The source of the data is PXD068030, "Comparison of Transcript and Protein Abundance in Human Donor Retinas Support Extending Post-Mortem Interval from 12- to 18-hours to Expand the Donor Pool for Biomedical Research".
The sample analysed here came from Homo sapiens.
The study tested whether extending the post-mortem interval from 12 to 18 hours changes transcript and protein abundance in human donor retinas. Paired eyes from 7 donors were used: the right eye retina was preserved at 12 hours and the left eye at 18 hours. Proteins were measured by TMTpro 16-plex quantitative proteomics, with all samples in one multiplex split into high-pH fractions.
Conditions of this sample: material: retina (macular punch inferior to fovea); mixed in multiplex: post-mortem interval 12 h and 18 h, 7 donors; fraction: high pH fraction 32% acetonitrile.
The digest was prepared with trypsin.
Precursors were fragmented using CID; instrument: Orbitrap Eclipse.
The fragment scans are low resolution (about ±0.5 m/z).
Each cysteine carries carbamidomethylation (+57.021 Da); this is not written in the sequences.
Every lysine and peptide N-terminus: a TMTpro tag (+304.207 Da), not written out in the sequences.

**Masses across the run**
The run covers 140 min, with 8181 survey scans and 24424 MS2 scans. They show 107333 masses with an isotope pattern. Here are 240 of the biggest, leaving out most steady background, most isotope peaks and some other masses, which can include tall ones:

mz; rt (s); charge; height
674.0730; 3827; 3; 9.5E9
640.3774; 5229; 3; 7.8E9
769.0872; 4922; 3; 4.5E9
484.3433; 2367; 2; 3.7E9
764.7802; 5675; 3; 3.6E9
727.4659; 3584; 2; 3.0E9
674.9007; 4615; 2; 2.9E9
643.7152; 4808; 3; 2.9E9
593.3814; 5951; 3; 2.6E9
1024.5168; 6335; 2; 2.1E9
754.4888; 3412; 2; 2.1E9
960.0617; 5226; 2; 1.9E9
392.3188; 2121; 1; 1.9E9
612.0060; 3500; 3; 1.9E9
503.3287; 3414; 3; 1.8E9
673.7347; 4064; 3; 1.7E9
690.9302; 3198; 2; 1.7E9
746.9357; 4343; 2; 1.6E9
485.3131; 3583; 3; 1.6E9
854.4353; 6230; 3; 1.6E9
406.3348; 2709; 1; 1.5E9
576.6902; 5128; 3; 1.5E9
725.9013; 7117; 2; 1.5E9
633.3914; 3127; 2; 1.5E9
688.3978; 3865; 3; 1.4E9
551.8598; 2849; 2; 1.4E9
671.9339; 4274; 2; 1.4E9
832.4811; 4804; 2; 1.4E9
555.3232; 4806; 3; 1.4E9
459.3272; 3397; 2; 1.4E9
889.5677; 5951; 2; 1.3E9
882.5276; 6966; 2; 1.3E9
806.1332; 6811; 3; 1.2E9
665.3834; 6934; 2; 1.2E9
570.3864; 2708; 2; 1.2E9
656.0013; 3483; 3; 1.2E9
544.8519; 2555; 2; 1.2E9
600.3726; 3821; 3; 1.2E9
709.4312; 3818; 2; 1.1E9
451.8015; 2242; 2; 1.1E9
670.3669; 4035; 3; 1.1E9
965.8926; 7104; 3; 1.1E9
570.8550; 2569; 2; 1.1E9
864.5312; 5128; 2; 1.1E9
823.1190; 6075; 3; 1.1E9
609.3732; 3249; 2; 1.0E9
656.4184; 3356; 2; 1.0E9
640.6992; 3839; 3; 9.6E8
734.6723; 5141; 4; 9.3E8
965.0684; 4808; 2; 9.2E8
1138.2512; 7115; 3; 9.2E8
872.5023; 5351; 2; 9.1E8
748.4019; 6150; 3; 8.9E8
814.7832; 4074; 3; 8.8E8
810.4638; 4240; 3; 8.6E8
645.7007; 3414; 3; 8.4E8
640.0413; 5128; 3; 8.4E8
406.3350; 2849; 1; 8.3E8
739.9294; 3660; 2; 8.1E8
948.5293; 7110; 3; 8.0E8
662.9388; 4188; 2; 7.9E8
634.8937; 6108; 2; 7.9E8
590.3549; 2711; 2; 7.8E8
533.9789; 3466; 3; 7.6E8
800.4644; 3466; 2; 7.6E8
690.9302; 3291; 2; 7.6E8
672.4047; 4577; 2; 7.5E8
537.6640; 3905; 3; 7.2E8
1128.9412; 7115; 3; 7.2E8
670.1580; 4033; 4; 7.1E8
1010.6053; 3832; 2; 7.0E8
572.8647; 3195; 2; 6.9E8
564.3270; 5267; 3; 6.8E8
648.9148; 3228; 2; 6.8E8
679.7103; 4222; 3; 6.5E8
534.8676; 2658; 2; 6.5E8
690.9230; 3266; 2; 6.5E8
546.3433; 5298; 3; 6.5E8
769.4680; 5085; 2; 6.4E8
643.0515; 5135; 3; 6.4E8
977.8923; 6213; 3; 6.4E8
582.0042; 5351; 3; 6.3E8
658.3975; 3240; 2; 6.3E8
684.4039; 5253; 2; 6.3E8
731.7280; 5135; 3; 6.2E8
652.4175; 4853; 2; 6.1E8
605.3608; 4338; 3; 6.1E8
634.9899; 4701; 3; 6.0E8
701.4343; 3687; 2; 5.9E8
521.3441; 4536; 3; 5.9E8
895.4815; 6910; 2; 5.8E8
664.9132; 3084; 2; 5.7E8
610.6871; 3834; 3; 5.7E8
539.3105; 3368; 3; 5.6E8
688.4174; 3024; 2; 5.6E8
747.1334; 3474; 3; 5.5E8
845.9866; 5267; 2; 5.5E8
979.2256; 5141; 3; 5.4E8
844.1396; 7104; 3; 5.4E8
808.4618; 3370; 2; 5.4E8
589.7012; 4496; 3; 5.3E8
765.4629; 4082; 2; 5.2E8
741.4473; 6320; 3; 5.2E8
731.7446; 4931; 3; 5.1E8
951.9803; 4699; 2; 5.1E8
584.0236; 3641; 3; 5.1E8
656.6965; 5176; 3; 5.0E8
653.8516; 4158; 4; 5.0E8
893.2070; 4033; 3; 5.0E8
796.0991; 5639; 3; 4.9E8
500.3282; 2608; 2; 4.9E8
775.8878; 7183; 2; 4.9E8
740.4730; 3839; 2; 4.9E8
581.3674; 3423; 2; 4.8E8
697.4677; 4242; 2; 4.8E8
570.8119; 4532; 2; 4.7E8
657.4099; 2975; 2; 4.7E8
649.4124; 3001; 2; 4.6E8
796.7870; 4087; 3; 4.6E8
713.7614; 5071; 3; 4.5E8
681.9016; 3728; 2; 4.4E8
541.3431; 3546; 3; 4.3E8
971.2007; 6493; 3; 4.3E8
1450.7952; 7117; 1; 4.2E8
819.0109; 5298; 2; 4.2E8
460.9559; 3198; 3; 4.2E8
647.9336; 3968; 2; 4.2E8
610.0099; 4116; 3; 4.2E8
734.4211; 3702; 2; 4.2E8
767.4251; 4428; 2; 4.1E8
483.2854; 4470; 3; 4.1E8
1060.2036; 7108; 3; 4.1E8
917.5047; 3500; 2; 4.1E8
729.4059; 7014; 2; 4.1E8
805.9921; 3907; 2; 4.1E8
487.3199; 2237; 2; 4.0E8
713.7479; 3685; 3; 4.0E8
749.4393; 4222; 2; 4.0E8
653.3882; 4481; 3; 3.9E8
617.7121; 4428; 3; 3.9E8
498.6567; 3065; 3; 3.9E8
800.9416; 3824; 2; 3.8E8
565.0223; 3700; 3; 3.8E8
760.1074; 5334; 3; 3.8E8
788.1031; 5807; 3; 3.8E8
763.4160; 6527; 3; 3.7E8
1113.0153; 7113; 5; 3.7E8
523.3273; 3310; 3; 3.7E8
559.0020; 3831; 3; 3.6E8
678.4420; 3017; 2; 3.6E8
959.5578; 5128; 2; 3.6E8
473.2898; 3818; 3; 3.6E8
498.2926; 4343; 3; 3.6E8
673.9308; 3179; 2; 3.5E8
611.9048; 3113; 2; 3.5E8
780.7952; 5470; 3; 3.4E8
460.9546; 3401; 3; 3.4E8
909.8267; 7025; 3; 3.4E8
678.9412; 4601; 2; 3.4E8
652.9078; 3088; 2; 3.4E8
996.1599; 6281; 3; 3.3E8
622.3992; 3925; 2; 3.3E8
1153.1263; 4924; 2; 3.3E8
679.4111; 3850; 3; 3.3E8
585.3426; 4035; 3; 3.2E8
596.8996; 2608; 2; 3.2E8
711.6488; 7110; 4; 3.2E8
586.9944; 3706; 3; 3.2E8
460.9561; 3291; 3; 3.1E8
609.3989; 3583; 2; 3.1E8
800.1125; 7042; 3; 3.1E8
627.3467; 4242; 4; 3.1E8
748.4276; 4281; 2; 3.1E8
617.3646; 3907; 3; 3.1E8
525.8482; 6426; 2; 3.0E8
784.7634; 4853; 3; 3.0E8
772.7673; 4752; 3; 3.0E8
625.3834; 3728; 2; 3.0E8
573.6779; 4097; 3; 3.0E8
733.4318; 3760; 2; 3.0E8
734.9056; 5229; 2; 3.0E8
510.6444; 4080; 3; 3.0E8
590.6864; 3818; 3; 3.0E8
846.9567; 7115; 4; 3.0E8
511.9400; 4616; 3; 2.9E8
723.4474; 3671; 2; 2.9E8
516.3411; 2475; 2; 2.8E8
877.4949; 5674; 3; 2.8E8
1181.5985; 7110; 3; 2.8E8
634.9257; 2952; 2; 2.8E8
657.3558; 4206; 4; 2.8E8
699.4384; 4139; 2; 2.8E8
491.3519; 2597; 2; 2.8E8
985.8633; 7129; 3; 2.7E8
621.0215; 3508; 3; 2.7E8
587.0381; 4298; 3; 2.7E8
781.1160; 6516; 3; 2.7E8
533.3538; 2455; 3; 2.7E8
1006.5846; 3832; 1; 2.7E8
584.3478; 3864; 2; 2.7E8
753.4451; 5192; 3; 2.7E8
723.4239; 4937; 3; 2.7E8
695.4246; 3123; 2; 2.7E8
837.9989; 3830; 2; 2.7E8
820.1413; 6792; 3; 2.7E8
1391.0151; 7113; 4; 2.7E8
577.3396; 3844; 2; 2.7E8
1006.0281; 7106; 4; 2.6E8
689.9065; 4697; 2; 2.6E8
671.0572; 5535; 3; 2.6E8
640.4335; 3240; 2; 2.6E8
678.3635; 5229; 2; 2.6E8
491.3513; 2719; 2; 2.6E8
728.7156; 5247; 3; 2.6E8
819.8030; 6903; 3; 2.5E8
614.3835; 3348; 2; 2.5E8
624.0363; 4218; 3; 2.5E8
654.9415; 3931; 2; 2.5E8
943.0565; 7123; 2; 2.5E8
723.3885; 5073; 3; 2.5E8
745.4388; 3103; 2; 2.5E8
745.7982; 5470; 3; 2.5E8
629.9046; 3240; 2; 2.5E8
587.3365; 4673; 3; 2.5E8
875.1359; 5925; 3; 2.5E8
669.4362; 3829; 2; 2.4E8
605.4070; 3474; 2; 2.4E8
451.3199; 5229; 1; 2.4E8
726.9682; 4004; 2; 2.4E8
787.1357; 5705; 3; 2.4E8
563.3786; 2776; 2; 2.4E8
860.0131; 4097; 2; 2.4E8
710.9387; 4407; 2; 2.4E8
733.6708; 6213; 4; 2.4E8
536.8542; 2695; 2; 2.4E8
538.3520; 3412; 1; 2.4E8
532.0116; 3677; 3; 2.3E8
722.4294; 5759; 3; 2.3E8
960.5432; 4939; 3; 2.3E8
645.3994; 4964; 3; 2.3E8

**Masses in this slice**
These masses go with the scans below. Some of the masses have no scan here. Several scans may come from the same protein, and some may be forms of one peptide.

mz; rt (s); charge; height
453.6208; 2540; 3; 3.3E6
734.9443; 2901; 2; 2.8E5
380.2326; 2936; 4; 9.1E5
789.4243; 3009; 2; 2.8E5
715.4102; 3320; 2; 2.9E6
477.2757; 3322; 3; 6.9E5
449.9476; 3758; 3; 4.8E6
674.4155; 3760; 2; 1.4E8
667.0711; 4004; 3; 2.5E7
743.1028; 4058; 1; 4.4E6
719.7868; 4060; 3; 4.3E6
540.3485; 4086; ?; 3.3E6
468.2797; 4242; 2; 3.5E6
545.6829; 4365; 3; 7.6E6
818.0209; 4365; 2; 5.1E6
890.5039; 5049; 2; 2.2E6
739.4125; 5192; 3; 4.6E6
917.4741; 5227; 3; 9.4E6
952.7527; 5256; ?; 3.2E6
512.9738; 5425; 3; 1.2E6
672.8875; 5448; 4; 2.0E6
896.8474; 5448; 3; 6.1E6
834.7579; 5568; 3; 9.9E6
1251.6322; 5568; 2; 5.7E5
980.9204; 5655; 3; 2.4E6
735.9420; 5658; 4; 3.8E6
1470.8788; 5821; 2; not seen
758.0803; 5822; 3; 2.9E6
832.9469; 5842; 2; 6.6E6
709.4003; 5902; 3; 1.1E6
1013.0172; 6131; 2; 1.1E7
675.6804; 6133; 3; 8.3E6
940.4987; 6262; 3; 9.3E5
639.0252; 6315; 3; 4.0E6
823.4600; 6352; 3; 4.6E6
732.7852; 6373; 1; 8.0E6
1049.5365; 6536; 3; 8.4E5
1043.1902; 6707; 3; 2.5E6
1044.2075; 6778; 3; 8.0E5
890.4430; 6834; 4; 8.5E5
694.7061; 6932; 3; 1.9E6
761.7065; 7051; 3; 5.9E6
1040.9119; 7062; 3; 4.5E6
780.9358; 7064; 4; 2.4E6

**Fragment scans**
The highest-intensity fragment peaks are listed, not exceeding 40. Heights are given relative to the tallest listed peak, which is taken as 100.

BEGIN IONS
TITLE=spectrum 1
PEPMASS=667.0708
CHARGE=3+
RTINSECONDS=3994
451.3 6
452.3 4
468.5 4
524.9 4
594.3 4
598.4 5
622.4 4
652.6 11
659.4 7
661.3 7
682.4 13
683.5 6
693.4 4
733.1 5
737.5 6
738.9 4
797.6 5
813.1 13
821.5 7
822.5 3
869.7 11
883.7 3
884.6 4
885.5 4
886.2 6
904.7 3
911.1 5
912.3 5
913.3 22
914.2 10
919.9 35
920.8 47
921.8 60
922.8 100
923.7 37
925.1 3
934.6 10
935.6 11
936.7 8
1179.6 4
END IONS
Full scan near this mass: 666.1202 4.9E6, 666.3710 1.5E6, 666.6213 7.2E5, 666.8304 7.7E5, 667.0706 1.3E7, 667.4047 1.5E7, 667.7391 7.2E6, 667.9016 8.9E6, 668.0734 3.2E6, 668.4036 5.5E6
Best candidate: TSTVQNLLRPPIISR - 0.99
Ions assigned: 682.4 = y6; 797.6 = y14^2; 594.3 = b3; 693.4 = b4; 821.5 = b5; 935.6 = b6; 659.4 = b9^2; 813.1 = b12^2; 869.7 = b13^2; 913.3 = b14^2; 934.6 = y8-17; 683.5 = y6+i; 822.5 = b5+i; 936.7 = b6+i

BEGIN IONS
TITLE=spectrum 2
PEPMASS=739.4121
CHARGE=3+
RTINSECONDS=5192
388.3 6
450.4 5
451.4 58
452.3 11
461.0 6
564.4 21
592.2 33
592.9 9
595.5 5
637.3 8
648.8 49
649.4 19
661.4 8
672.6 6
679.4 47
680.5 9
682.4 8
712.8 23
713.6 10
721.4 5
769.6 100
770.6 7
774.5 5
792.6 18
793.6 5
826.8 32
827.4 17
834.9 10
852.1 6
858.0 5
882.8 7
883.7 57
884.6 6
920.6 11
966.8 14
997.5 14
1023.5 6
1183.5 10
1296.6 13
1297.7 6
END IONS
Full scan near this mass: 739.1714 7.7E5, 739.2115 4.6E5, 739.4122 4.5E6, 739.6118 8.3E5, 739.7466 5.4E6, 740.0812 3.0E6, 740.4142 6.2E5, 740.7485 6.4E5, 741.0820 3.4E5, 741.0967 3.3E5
Best candidate: FQDSSQWLQIDLK - 0.99
Ions assigned: 451.4 = y1; 564.4 = y2; 679.4 = y3; 792.6 = y4; 920.6 = y5; 461.0 = y5^2; 997.5 = b6; 1183.5 = b7; 592.2 = b7^2; 1296.6 = b8; 648.8 = b8^2; 712.8 = b9^2; 769.6 = b10^2; 826.8 = b11^2; 883.7 = b12^2; 661.4 = y3-18; 774.5 = y4-18; 680.5 = y3+i; 793.6 = y4+i; 1297.7 = b8+i

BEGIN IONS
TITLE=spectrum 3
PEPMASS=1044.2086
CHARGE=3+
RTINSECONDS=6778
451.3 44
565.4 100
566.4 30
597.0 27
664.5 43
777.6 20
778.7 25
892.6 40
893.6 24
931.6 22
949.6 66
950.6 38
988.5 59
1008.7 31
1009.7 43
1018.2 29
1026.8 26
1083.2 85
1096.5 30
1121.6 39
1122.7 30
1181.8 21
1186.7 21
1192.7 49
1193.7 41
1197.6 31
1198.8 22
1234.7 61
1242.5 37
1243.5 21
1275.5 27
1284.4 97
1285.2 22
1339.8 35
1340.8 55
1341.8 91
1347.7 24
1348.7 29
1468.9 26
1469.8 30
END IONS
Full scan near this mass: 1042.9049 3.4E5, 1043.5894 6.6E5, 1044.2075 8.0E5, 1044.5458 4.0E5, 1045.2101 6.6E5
Best candidate: LIDQSFLAFESSCMTFGDLVNK - 0.99
Ions assigned: 451.3 = y1; 565.4 = y2; 664.5 = y3; 777.6 = y4; 892.6 = y5; 949.6 = y6; 1096.5 = y7; 1197.6 = y8; 1008.7 = b6; 1121.6 = b7; 1192.7 = b8; 597.0 = b8^2; 1339.8 = b9; 1468.9 = b10; 778.7 = b11^2; 1018.2 = b15^2; 1340.8 = b21^2; 931.6 = y6-18; 566.4 = y2+i; 893.6 = y5+i; 950.6 = y6+i; 1122.7 = b7+i; 1193.7 = b8+i

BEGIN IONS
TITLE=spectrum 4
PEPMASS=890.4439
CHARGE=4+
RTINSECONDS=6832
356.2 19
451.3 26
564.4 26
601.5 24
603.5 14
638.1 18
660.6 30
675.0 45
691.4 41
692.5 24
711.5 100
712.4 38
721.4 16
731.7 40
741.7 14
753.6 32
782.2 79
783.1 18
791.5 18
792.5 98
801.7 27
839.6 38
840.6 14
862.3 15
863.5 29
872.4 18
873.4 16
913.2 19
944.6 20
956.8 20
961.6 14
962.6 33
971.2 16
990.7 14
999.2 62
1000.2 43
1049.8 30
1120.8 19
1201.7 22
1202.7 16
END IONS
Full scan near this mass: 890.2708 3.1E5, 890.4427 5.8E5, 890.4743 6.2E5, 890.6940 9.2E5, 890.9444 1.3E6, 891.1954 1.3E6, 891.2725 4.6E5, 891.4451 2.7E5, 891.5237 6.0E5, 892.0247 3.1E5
Best candidate: EWAPGAEGVFLTGDFN(+0.98)GWNPFSYPYK - 0.75 or EWAPGAEGVFLTGDFNGWN(+0.98)PFSYPYK - 0.05
The site of the modification is ambiguous.
Ions assigned for the first candidate: 451.3 = y1; 711.5 = y3; 356.2 = y3^2; 961.6 = y5; 660.6 = y8^2; 753.6 = y9^2; 839.6 = y11^2; 913.2 = y12^2; 1049.8 = y15^2; 691.4 = b3; 1201.7 = b9; 601.5 = b9^2; 1120.8 = b18^2; 944.6 = y5-17; 801.7 = b13-18^2; 782.2 = y10^2 or b12^2; 999.2 = y14^2 or b16^2; 692.5 = b3+i; 712.4 = y3+i; 1202.7 = b9+i

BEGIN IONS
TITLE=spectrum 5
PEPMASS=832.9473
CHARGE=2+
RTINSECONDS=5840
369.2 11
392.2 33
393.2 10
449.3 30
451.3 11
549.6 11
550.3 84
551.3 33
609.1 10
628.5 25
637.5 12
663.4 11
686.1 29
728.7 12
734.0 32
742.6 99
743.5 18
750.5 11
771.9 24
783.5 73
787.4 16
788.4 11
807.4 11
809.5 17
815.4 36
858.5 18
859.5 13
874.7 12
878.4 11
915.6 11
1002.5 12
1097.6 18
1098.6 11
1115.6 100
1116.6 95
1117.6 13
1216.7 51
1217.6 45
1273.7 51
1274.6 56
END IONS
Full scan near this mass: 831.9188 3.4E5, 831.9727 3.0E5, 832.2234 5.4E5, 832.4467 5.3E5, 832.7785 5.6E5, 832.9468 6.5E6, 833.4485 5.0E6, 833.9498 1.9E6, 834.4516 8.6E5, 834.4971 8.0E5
Best candidate: FSTFAGSITGPLY - 0.99
Ions assigned: 392.2 = y3; 449.3 = y4; 550.3 = y5; 663.4 = y6; 750.5 = y7; 807.4 = y8; 878.4 = y9; 787.4 = b4; 858.5 = b5; 915.6 = b6; 1002.5 = b7; 1115.6 = b8; 1216.7 = b9; 1273.7 = b10; 1097.6 = b8-18; 393.2 = y3+i; 551.3 = y5+i; 859.5 = b5+i; 1098.6 = b8-18+i; 1217.6 = b9+i

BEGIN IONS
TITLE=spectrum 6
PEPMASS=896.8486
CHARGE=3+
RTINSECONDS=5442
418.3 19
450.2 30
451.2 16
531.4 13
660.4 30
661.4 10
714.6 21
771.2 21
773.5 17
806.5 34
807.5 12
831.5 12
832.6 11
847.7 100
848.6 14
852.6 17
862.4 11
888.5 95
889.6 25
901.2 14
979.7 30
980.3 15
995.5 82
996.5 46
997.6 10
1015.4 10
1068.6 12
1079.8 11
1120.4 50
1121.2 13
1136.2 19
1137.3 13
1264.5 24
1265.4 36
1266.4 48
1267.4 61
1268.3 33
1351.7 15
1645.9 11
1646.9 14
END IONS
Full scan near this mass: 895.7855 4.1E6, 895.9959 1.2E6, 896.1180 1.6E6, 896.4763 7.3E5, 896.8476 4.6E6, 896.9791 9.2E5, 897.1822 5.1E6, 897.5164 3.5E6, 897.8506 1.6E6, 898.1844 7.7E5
Best candidate: LLEIDPYLKPYAVDFQR - 0.99
Ions assigned: 450.2 = y3; 995.5 = y8; 714.6 = y9^2; 771.2 = y10^2; 852.6 = y11^2; 901.2 = y12^2; 1015.4 = y14^2; 1079.8 = y15^2; 1136.2 = y16^2; 418.3 = b1; 531.4 = b2; 660.4 = b3; 773.5 = b4; 888.5 = b5; 847.7 = b9^2; 1120.4 = b14^2; 661.4 = b3+i; 889.6 = b5+i; 996.5 = y8+i

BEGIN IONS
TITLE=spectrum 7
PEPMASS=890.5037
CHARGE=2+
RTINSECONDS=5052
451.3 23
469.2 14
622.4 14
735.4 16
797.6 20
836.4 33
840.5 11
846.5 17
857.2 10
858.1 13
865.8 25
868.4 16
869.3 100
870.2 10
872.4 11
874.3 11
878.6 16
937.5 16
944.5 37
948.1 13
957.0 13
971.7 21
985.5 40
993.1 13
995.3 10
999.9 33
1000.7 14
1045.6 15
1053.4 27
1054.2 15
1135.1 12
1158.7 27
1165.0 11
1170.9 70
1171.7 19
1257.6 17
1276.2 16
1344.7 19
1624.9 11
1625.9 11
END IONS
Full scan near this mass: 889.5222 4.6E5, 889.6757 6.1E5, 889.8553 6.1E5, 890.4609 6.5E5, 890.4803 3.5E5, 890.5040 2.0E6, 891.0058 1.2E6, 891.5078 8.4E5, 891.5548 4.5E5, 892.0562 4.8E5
Best candidate: MSVLTPFTPVIDR - 0.90
Ions assigned: 944.5 = y8; 1045.6 = y9; 1158.7 = y10; 1257.6 = y11; 1344.7 = y12; 622.4 = b3; 735.4 = b4; 836.4 = b5

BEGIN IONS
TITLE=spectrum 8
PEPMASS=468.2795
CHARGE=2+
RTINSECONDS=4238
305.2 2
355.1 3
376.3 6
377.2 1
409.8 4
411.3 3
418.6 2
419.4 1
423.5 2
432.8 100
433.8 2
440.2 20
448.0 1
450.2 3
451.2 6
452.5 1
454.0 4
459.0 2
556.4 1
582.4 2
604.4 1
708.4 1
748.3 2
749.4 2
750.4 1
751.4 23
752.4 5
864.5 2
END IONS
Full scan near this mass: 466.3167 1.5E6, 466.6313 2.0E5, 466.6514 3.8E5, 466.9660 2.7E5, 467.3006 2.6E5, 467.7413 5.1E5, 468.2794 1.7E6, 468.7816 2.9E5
Best candidate: not identified

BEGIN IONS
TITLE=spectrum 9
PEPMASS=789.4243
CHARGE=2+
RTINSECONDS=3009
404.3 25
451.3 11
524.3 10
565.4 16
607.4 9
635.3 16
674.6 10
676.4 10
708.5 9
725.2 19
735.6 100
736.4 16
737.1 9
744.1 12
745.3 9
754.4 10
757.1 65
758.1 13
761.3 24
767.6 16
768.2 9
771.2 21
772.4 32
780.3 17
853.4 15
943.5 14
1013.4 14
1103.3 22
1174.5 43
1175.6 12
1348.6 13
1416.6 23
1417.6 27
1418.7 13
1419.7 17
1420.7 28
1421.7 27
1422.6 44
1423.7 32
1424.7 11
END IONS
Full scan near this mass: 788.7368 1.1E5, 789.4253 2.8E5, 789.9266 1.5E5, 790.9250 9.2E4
Best candidate: VACFACGGK - 0.99
Ions assigned: 451.3 = y1; 565.4 = y3; 725.2 = y4; 943.5 = y6; 1174.5 = y8; 404.3 = b1; 635.3 = b3; 853.4 = b5; 1013.4 = b6; 607.4 = a3; 754.4 = a4; 780.3 = p-18^2; 1175.6 = y8+i

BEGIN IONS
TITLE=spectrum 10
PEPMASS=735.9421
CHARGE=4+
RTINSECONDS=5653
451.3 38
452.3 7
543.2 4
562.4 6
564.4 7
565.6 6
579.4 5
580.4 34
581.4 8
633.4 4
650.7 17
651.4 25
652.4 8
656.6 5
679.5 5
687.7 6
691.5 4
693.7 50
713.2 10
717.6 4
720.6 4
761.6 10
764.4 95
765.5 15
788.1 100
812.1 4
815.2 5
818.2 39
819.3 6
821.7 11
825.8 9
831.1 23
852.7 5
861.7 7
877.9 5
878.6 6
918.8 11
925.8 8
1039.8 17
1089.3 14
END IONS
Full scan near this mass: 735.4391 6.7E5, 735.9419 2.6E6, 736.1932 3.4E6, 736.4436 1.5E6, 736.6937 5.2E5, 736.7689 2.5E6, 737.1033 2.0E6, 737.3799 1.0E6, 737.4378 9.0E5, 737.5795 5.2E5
Best candidate: KLELSDNIISGGLEVLAEK - 0.99
Ions assigned: 451.3 = y1; 580.4 = y2; 651.4 = y3; 764.4 = y4; 761.6 = b8^2; 818.2 = b9^2; 861.7 = b10^2; 918.8 = b12^2; 1039.8 = b14^2; 1089.3 = b15^2; 562.4 = y2-18; 633.4 = y3-18; 452.3 = y1+i; 581.4 = y2+i; 652.4 = y3+i; 765.5 = y4+i

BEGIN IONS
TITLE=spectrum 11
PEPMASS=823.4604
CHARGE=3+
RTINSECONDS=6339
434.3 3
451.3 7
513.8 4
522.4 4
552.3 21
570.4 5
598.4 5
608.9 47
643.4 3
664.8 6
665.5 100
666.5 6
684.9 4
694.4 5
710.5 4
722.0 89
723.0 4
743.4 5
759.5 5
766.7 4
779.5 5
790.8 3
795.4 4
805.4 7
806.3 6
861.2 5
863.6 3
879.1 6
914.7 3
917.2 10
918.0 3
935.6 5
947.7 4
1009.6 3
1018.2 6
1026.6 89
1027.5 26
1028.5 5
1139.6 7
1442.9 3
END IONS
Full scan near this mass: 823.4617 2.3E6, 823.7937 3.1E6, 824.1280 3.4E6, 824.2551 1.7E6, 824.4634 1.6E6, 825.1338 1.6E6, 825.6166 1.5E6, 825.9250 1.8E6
Best candidate: DWAQVQALLLPDAPLVCVR - 0.90
Ions assigned: 434.3 = y3; 743.4 = y6; 1026.6 = y9; 513.8 = y9^2; 1139.6 = y10; 570.4 = y10^2; 805.4 = b4; 552.3 = b7^2; 608.9 = b8^2; 665.5 = b9^2; 1442.9 = b10; 722.0 = b10^2; 863.6 = b13^2; 1018.2 = b16^2; 1027.5 = y9+i

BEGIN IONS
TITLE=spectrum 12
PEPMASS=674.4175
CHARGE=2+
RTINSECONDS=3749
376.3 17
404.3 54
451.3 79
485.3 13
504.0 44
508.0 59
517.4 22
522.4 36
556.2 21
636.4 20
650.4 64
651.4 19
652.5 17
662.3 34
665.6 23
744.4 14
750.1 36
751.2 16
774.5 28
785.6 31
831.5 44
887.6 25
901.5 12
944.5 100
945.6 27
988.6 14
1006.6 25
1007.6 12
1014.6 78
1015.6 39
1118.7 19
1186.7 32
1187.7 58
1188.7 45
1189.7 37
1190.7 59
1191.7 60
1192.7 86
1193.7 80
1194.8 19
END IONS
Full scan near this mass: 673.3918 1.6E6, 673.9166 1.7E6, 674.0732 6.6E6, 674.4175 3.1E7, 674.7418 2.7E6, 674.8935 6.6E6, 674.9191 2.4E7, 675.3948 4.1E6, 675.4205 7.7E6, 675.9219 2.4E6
Best candidate: VISGILTQGR - 0.99
Ions assigned: 744.4 = y7; 831.5 = y8; 944.5 = y9; 404.3 = b1; 517.4 = b2; 774.5 = b5; 887.6 = b6; 988.6 = b7; 556.2 = y5-18; 376.3 = a1; 665.6 = p-18^2; 945.6 = y9+i

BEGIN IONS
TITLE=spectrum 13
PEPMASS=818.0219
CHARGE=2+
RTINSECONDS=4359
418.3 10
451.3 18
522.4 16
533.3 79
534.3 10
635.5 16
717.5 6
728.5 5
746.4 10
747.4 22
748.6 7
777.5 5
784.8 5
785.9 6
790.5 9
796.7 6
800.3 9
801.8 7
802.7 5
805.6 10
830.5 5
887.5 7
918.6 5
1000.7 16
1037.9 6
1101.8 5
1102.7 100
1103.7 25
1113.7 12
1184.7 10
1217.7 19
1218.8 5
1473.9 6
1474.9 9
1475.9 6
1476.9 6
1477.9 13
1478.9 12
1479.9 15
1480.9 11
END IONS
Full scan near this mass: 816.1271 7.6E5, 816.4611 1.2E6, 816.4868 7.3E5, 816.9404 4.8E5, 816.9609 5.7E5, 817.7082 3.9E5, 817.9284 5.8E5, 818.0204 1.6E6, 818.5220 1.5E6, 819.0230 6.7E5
Best candidate: IDPSLGIIAK - 0.99
Ions assigned: 451.3 = y1; 522.4 = y2; 635.5 = y3; 748.6 = y4; 805.6 = y5; 918.6 = y6; 1102.7 = y8; 1217.7 = y9; 418.3 = b1; 533.3 = b2; 717.5 = b4; 830.5 = b5; 887.5 = b6; 1000.7 = b7; 1113.7 = b8; 1184.7 = b9; 534.3 = b2+i; 1103.7 = y8+i; 1218.8 = y9+i

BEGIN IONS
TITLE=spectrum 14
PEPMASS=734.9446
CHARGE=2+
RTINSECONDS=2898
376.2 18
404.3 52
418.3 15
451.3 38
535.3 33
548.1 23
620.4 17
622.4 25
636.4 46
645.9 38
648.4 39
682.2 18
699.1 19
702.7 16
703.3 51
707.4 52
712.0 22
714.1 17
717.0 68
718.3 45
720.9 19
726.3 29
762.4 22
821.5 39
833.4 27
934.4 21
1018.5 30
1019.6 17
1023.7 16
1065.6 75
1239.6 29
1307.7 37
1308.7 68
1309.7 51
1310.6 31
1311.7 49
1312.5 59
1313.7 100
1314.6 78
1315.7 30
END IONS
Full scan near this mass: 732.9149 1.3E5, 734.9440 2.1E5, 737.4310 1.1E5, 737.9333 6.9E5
Best candidate: VMLNAGQK - 0.99
Ions assigned: 451.3 = y1; 636.4 = y3; 707.4 = y4; 821.5 = y5; 934.4 = y6; 1065.6 = y7; 404.3 = b1; 535.3 = b2; 648.4 = b3; 762.4 = b4; 833.4 = b5; 1018.5 = b7; 376.2 = a1; 620.4 = a3; 1019.6 = b7+i

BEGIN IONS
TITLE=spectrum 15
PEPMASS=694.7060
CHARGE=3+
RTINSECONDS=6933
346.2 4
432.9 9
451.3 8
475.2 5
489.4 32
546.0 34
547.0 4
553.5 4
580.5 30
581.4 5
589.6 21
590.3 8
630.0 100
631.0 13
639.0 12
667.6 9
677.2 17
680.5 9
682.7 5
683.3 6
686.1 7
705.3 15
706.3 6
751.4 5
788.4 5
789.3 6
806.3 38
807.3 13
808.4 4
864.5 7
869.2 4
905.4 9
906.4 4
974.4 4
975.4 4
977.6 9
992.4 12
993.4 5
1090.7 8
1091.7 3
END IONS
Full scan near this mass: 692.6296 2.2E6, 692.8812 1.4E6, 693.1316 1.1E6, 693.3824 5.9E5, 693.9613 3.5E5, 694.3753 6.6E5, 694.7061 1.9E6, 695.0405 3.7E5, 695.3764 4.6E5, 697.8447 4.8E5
Best candidate: AFLDLLLSVTDDEGNR - 0.99
Ions assigned: 346.2 = y3; 475.2 = y4; 705.3 = y6; 806.3 = y7; 905.4 = y8; 992.4 = y9; 553.5 = y10^2; 751.4 = b4; 864.5 = b5; 432.9 = b5^2; 977.6 = b6; 489.4 = b6^2; 1090.7 = b7; 546.0 = b7^2; 589.6 = b8^2; 639.0 = b9^2; 869.2 = b13^2; 788.4 = y7-18; 789.3 = y7-17; 974.4 = y9-18; 975.4 = y9-17; 580.5 = b8-18^2; 630.0 = b9-18^2; 680.5 = b10-18^2; 706.3 = y6+i; 807.3 = y7+i; 906.4 = y8+i; 993.4 = y9+i; 1091.7 = b7+i

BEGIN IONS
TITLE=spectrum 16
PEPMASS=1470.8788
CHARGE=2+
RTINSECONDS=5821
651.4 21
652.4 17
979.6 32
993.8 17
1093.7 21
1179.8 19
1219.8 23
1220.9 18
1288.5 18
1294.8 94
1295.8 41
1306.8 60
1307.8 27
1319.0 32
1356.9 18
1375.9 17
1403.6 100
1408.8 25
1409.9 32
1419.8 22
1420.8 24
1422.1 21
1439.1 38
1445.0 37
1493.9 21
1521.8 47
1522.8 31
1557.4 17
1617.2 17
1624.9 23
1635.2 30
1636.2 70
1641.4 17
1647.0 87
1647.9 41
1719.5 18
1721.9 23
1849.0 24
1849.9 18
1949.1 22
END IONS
Best candidate: KLELSDNIISGGLEVLAEK - 0.99
Ions assigned: 651.4 = y3; 1219.8 = y9; 1306.8 = y10; 1419.8 = y11; 1647.0 = y13; 1849.0 = y15; 979.6 = b3; 1179.8 = b5; 1294.8 = b6; 1408.8 = b7; 1521.8 = b8; 1721.9 = b10; 1949.1 = b13; 1093.7 = y18-18^2; 1493.9 = a8; 1220.9 = y9+i; 1295.8 = b6+i; 1307.8 = y10+i; 1420.8 = y11+i; 1522.8 = b8+i; 1647.9 = y13+i; 1849.9 = y15+i

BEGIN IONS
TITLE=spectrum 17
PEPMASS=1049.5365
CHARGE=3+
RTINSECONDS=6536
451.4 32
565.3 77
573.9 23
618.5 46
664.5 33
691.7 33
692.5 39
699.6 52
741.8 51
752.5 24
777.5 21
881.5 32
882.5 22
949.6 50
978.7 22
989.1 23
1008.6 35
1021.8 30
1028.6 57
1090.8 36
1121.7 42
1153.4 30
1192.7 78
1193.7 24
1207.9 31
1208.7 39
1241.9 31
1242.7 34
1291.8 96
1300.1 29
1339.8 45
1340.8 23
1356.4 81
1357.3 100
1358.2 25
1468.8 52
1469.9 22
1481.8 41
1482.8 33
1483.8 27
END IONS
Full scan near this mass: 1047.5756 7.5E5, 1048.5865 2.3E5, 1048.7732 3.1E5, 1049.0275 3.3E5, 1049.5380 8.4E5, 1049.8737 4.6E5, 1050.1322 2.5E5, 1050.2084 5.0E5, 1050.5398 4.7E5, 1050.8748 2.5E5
Compared with scan 3, this peptide measures about 15.98 Da heavier. Shared peaks include that scan's b8, b9, b10, y1, y2, y3, y4 and y6.
Best candidate: LIDQSFLAFESSCM(+15.99)TFGDLVNK - 0.99
Ions assigned: 451.4 = y1; 565.3 = y2; 664.5 = y3; 777.5 = y4; 949.6 = y6; 1008.6 = b6; 1121.7 = b7; 1192.7 = b8; 1339.8 = b9; 1468.8 = b10; 1241.9 = b19^2; 1291.8 = b20^2; 1090.8 = b16-18^2; 618.5 = a3; 1300.1 = y20-17^2 or y20-18^2; 1193.7 = b8+i; 1340.8 = b9+i; 1469.9 = b10+i

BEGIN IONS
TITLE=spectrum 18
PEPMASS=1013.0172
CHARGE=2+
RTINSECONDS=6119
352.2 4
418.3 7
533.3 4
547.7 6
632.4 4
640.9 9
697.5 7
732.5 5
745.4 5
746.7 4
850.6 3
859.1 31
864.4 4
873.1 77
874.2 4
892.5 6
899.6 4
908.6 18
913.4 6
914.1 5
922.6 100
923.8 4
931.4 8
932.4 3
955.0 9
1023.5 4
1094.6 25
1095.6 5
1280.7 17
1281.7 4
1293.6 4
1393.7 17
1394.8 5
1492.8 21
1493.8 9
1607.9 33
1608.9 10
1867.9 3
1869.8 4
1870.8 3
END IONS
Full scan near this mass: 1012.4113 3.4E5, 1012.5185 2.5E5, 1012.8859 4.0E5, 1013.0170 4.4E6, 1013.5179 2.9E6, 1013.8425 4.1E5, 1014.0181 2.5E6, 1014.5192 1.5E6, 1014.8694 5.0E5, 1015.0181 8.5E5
Best candidate: LNSLCMAWLVDHVY - 0.99
Ions assigned: 533.3 = y4; 632.4 = y5; 745.4 = y6; 931.4 = y7; 1293.6 = y10; 1493.8 = y12; 732.5 = b4; 892.5 = b5; 1023.5 = b6; 1094.6 = b7; 1280.7 = b8; 1393.7 = b9; 1492.8 = b10; 873.1 = b12^2; 922.6 = b13^2; 913.4 = y7-18; 864.4 = a5; 1607.9 = y13 or b11; 932.4 = y7+i; 1095.6 = b7+i; 1281.7 = b8+i; 1394.8 = b9+i

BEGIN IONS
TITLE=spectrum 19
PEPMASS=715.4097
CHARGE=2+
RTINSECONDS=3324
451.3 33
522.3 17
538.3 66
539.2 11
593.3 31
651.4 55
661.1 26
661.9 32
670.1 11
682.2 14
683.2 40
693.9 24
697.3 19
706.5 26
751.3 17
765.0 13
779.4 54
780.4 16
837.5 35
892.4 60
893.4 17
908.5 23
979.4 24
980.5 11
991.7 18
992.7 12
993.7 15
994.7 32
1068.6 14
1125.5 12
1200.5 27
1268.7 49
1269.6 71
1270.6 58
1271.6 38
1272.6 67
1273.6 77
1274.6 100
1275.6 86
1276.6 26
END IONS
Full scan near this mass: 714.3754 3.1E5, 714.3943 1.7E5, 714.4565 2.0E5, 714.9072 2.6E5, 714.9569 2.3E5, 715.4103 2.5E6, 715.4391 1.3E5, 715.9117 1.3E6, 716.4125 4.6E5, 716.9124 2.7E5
Best candidate: GCAWLSK - 0.99
Ions assigned: 451.3 = y1; 538.3 = y2; 651.4 = y3; 837.5 = y4; 908.5 = y5; 1068.6 = y6; 522.3 = b2; 593.3 = b3; 779.4 = b4; 892.4 = b5; 979.4 = b6; 751.3 = a4; 706.5 = p-18^2; 539.2 = y2+i; 780.4 = b4+i; 893.4 = b5+i; 980.5 = b6+i

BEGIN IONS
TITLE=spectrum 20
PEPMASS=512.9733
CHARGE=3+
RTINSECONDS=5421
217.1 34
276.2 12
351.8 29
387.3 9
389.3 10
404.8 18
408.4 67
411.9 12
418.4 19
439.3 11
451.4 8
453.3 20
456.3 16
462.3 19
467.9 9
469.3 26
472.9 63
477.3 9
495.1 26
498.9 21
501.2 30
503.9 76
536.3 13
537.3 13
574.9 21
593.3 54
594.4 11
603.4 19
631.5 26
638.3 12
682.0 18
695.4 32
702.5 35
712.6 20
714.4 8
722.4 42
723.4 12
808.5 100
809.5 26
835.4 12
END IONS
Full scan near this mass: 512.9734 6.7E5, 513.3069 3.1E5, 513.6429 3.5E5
Best candidate: VAQVLEGFITR - 0.99
Ions assigned: 276.2 = y2; 389.3 = y3; 536.3 = y4; 593.3 = y5; 722.4 = y6; 835.4 = y7; 418.4 = y7^2; 467.9 = y8^2; 603.4 = b3; 702.5 = b4; 408.4 = b5^2; 472.9 = b6^2; 501.2 = b7^2; 574.9 = b8^2; 631.5 = b9^2; 682.0 = b10^2; 594.4 = y5+i; 723.4 = y6+i

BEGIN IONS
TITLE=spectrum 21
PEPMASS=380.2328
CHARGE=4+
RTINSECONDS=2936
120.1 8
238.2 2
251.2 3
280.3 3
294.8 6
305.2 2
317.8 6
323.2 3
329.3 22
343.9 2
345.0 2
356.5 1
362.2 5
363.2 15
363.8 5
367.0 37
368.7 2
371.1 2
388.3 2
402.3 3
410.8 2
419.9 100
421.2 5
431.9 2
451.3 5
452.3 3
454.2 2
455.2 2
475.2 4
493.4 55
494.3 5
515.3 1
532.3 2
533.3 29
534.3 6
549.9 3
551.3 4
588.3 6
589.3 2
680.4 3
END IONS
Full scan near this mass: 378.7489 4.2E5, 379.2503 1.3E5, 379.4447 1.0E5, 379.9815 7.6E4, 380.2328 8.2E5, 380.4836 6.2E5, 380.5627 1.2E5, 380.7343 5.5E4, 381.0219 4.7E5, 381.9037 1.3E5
Best candidate: DLFLHHK - 0.99
Ions assigned: 451.3 = y1; 588.3 = y2; 294.8 = y2^2; 363.2 = y3^2; 419.9 = y4^2; 493.4 = y5^2; 329.3 = y5^3; 549.9 = y6^2; 367.0 = y6^3; 533.3 = b2; 680.4 = b3; 120.1 = immonium F; 589.3 = y2+i

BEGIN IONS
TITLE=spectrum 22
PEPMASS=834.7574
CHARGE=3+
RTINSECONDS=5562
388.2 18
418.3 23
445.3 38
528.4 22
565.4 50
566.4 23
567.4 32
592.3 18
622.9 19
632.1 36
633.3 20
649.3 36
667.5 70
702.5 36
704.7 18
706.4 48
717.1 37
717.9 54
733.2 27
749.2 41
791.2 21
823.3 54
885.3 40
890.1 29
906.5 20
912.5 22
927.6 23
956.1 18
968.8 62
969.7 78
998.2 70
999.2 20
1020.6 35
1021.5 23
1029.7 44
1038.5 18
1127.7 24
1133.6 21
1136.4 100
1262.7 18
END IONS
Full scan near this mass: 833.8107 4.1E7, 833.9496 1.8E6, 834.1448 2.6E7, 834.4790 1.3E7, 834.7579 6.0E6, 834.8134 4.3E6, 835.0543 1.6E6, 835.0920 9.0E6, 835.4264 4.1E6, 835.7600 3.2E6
Best candidate: IGGGIGFGGLEAMNSMGGFGGVGR - 0.99
Ions assigned: 388.2 = y4; 445.3 = y5; 592.3 = y6; 649.3 = y7; 706.4 = y8; 1038.5 = y11; 418.3 = b1; 702.5 = b5; 906.5 = b7; 1020.6 = b9; 1133.6 = b10; 1262.7 = b11; 667.5 = b12^2; 927.6 = b17^2; 956.1 = b18^2; 1029.7 = b19^2; 1136.4 = b22^2; 890.1 = b16-18^2; 1021.5 = b9+i

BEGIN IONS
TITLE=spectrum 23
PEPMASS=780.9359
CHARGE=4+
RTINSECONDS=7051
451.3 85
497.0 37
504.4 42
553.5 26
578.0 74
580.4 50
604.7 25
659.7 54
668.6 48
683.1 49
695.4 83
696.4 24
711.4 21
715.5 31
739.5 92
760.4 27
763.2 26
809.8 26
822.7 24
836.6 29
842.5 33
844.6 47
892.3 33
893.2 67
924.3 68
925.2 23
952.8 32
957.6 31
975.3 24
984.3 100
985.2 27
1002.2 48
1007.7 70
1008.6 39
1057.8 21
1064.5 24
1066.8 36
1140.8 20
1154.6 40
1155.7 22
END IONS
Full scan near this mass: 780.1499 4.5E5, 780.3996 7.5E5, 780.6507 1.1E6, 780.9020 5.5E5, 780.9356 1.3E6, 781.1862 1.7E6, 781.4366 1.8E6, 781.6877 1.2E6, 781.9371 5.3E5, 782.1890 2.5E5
Best candidate: LAIIEYM(+15.99)PLLAGQLGVEFFDEK - 0.90
Ions assigned: 451.3 = y1; 580.4 = y2; 695.4 = y3; 842.5 = y4; 822.7 = y12^2; 984.3 = y15^2; 715.5 = b4; 844.6 = b5; 1007.7 = b6; 1154.6 = b7; 924.3 = b14^2; 952.8 = b15^2; 1002.2 = b16^2; 1066.8 = b17^2; 975.3 = y15-18^2; 1057.8 = y16^2 or b17-18^2; 696.4 = y3+i; 1008.6 = b6+i; 1155.7 = b7+i

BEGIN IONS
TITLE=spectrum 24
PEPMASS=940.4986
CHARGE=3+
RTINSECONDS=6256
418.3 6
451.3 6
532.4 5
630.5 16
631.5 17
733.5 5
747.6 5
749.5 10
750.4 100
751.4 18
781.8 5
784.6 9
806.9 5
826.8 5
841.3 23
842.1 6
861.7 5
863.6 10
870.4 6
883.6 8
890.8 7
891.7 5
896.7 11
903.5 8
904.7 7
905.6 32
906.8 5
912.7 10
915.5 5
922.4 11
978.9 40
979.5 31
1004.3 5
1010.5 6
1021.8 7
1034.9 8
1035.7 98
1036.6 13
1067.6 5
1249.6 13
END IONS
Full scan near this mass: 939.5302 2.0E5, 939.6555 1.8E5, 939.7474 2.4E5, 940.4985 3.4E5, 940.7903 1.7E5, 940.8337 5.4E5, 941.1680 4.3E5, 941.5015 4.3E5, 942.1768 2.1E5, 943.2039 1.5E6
Best candidate: LDSLGLCSVSCALEFIPN(+0.98)SK - 0.85
Ions assigned: 451.3 = y1; 750.4 = y4; 863.6 = y5; 1010.5 = y6; 418.3 = b1; 903.5 = b6; 1249.6 = b9; 784.6 = b12^2; 841.3 = b13^2; 905.6 = b14^2; 978.9 = b15^2; 1035.7 = b16^2; 896.7 = b14-18^2; 751.4 = y4+i

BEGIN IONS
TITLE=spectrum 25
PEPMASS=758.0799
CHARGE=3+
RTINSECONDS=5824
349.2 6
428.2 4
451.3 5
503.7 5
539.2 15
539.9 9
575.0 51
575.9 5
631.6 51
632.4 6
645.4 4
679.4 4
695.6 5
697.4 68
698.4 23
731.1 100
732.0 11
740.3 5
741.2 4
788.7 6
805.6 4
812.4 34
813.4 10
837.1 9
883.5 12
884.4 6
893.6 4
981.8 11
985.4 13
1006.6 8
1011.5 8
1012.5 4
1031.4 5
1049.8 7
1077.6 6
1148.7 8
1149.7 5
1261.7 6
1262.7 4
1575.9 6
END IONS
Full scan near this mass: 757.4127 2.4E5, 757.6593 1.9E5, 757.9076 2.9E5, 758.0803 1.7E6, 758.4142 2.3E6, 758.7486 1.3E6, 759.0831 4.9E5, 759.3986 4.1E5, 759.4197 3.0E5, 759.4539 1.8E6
Best candidate: AALEGFLAALQADPPQAER - 0.99
Ions assigned: 697.4 = y6; 349.2 = y6^2; 812.4 = y7; 883.5 = y8; 1011.5 = y9; 893.6 = b6; 1006.6 = b7; 1077.6 = b8; 539.2 = b8^2; 1148.7 = b9; 575.0 = b9^2; 1261.7 = b10; 631.6 = b10^2; 695.6 = b11^2; 731.1 = b12^2; 1575.9 = b13; 788.7 = b13^2; 837.1 = b14^2; 985.4 = b17^2; 679.4 = y6-18; 698.4 = y6+i; 813.4 = y7+i; 884.4 = y8+i; 1012.5 = y9+i; 1149.7 = b9+i; 1262.7 = b10+i

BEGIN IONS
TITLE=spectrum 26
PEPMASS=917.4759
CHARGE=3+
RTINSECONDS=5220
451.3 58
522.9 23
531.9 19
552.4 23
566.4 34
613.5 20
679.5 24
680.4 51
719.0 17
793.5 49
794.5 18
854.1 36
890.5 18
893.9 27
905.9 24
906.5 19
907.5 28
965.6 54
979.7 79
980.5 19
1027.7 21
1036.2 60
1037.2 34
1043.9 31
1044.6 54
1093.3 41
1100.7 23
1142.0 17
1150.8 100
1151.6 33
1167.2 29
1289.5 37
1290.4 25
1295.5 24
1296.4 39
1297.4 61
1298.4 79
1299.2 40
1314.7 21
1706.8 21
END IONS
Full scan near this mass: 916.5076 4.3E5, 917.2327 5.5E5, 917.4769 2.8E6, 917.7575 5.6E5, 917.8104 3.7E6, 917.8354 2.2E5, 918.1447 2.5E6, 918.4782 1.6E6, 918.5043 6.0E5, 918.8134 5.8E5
Best candidate: LFDLGETYAFNMHNNLDK - 0.99
Ions assigned: 451.3 = y1; 566.4 = y2; 679.5 = y3; 907.5 = y5; 1044.6 = y6; 522.9 = y6^2; 1289.5 = y8; 719.0 = y9^2; 1036.2 = y15^2; 1167.2 = y17^2; 680.4 = b3; 1314.7 = b9; 1706.8 = b12; 854.1 = b12^2; 1093.3 = b16^2; 1150.8 = b17^2; 890.5 = y5-17; 793.5 = y4 or b4; 979.7 = y14^2 or b14^2; 1027.7 = b15-18^2 or y15-17^2; 1142.0 = b17-18^2 or b17-17^2; 1290.4 = y8+i

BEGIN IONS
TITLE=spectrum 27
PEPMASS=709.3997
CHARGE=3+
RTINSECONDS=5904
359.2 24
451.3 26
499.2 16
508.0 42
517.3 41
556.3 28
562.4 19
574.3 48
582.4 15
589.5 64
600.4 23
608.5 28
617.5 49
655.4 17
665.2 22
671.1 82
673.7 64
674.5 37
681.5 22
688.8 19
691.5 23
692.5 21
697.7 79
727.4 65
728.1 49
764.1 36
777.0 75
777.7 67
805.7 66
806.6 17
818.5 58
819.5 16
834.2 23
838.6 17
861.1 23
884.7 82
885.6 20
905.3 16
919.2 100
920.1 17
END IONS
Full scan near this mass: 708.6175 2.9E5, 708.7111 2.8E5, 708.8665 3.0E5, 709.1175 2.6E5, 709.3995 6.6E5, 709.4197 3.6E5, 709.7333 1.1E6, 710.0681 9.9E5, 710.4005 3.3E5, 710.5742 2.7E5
Best candidate: TPLIADVYYIVGGTSPR - 0.90
Ions assigned: 359.2 = y3; 517.3 = y5; 574.3 = y6; 861.1 = y16^2; 589.5 = b8^2; 671.1 = b9^2; 727.4 = b10^2; 777.0 = b11^2; 805.7 = b12^2; 834.2 = b13^2; 884.7 = b14^2; 499.2 = y5-18; 556.3 = y6-18; 919.2 = b15-18^2

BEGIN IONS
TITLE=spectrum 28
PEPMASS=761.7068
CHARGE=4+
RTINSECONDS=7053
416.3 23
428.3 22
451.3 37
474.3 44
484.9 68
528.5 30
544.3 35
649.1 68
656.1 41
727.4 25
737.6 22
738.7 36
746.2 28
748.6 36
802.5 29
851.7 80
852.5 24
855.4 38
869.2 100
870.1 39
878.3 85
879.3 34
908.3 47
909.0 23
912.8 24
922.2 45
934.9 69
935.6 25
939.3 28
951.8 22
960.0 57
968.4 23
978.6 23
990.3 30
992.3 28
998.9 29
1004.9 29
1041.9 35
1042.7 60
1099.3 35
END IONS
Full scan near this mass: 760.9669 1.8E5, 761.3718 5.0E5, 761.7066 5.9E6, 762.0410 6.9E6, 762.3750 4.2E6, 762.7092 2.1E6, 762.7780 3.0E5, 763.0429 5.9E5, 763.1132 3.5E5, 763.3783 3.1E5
Best candidate: unassigned

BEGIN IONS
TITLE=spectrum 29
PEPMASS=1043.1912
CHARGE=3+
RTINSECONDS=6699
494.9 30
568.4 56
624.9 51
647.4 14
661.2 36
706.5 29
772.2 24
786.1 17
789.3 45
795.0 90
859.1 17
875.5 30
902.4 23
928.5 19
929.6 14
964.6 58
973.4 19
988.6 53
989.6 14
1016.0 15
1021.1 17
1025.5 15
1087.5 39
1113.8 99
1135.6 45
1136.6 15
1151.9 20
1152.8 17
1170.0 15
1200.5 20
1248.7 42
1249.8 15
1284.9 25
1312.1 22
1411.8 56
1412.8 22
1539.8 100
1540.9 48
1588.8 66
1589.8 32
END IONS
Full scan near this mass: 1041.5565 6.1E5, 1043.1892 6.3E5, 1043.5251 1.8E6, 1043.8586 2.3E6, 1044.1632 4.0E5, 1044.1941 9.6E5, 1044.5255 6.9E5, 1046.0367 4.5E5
Best candidate: DNIIDLFLYQPQYLNAIQTM(+15.99)CPH - 0.98
Ions assigned: 661.2 = y5; 789.3 = y6; 902.4 = y7; 973.4 = y8; 1087.5 = y9; 1200.5 = y10; 1588.8 = y13; 795.0 = y13^2; 859.1 = y14^2; 647.4 = b3; 875.5 = b5; 988.6 = b6; 494.9 = b6^2; 1135.6 = b7; 568.4 = b7^2; 1248.7 = b8; 624.9 = b8^2; 1411.8 = b9; 706.5 = b9^2; 1539.8 = b10; 964.6 = b13^2; 1021.1 = b14^2; 1113.8 = b16^2; 1170.0 = b17^2; 1284.9 = b19^2; 772.2 = y6-17; 989.6 = b6+i; 1136.6 = b7+i; 1249.8 = b8+i; 1412.8 = b9+i; 1540.9 = b10+i; 1589.8 = y13+i

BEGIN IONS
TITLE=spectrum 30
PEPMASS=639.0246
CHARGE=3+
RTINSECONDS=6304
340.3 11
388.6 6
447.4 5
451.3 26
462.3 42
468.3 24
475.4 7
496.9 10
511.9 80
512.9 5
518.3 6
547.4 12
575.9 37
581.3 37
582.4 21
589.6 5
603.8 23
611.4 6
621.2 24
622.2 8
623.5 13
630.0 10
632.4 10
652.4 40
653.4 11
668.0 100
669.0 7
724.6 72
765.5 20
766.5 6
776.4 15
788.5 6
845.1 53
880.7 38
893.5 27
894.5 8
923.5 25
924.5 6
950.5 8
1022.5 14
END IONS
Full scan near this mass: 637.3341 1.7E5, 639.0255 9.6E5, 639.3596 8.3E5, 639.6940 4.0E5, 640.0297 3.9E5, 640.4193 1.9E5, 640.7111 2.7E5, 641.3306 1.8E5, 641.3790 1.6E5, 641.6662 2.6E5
Best candidate: TSPDAFVQLALQLAH - 0.50 or TSPDAFVQIALQLAH - 0.50
Leucine and isoleucine cannot be told apart here.
Ions assigned for the first candidate: 340.3 = y3; 468.3 = y4; 581.3 = y5; 652.4 = y6; 765.5 = y7; 893.5 = y8; 447.4 = y8^2; 496.9 = y9^2; 776.4 = b5; 923.5 = b6; 462.3 = b6^2; 1022.5 = b7; 511.9 = b7^2; 575.9 = b8^2; 632.4 = b9^2; 668.0 = b10^2; 724.6 = b11^2; 788.5 = b12^2; 845.1 = b13^2; 880.7 = b14^2; 451.3 = y4-17; 475.4 = b2-18; 623.5 = b9-18^2; 653.4 = y6+i; 766.5 = y7+i; 894.5 = y8+i; 924.5 = b6+i

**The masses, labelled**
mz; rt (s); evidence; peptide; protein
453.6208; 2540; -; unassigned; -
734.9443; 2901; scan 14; VMLNAGQK; TNS1
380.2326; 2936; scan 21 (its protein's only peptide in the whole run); DLFLHHK; SCGN (rests on one peptide)
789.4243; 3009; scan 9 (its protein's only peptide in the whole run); VACFACGGK; BIRC2 (or a close relative) (rests on one peptide)
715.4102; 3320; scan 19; GCAWLSK; RS1
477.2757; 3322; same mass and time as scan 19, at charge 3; GCAWLSK; RS1
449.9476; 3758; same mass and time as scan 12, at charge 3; VISGILTQGR; RS1
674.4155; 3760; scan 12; VISGILTQGR; RS1
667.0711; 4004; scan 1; TSTVQNLLRPPIISR; RS1
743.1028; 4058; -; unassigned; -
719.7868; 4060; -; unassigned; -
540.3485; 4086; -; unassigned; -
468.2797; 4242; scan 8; unassigned; -
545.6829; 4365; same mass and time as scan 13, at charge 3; IDPSLGIIAK; CPT1A
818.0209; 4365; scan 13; IDPSLGIIAK; CPT1A
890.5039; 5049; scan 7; MSVLTPFTPVIDR; GBE1
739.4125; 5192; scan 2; FQDSSQWLQIDLK; RS1
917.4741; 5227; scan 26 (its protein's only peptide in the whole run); LFDLGETYAFNMHNNLDK; SLC4A7 (or a close relative) (rests on one peptide)
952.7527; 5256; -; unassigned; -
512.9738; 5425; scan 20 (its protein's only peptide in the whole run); VAQVLEGFITR; POLRMT (rests on one peptide)
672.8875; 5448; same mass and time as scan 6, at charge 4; LLEIDPYLKPYAVDFQR; GBE1
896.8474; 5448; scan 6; LLEIDPYLKPYAVDFQR; GBE1
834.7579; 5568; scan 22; IGGGIGFGGLEAMNSMGGFGGVGR; MYEF2
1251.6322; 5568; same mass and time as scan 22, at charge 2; IGGGIGFGGLEAMNSMGGFGGVGR; MYEF2
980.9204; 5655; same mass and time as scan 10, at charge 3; KLELSDNIISGGLEVLAEK; ANP32E
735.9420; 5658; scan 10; KLELSDNIISGGLEVLAEK; ANP32E
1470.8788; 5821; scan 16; KLELSDNIISGGLEVLAEK; ANP32E
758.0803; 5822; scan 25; AALEGFLAALQADPPQAER; APLP1
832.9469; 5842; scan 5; FSTFAGSITGPLY; NEFM
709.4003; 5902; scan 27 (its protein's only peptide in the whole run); TPLIADVYYIVGGTSPR; NAAA (rests on one peptide)
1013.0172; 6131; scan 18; LNSLCMAWLVDHVY; PPP2R1A (or a close relative)
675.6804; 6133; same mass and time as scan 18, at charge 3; LNSLCMAWLVDHVY; PPP2R1A (or a close relative)
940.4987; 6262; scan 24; LDSLGLCSVSCALEFIPN(+0.98)SK; TACO1
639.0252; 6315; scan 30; TSPDAFVQLALQLAH (I or L uncertain); CPT1A (or a close relative)
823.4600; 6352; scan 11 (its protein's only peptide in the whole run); DWAQVQALLLPDAPLVCVR; IRGQ (rests on one peptide)
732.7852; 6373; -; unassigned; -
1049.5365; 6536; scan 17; LIDQSFLAFESSCM(+15.99)TFGDLVNK; TBC1D24
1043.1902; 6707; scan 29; DNIIDLFLYQPQYLNAIQTM(+15.99)CPH; EIF3E
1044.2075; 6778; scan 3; LIDQSFLAFESSCMTFGDLVNK; TBC1D24
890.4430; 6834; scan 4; EWAPGAEGVFLTGDFN(+0.98)GWNPFSYPYK (uncertain); GBE1, if the peptide is right
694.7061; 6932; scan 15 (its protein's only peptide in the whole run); AFLDLLLSVTDDEGNR; CYP4V2 (rests on one peptide)
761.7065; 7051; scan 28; unassigned; -
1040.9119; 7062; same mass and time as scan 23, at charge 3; LAIIEYM(+15.99)PLLAGQLGVEFFDEK; PPP2R1A (or a close relative)
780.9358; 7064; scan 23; LAIIEYM(+15.99)PLLAGQLGVEFFDEK; PPP2R1A (or a close relative)

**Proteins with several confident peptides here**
- Scans 1, 2, 12 and 19: 4 peptides of Retinoschisin (RS1, O15537). These scans cover residues 109-128, 132-141 and 183-197 of its 224 residues.
- Scans 6 and 7: 2 peptides of 1,4-alpha-glucan-branching enzyme (GBE1, Q04446). These scans cover residues 31-47 and 503-515 of its 702 residues. Scan 4 may belong here too.
- Scans 13 and 30: 2 peptides of Carnitine O-palmitoyltransferase 1, liver isoform (CPT1A, P50416). These scans cover residues 77-86 and 564-578 of its 773 residues. 1 of the peptides could also come from a close relative.
- Scans 18 and 23: 2 peptides of Serine/threonine-protein phosphatase 2A 65 kDa regulatory subunit A alpha isoform (PPP2R1A, P30153). These scans cover residues 421-456 of its 589 residues. Each could also come from a close relative.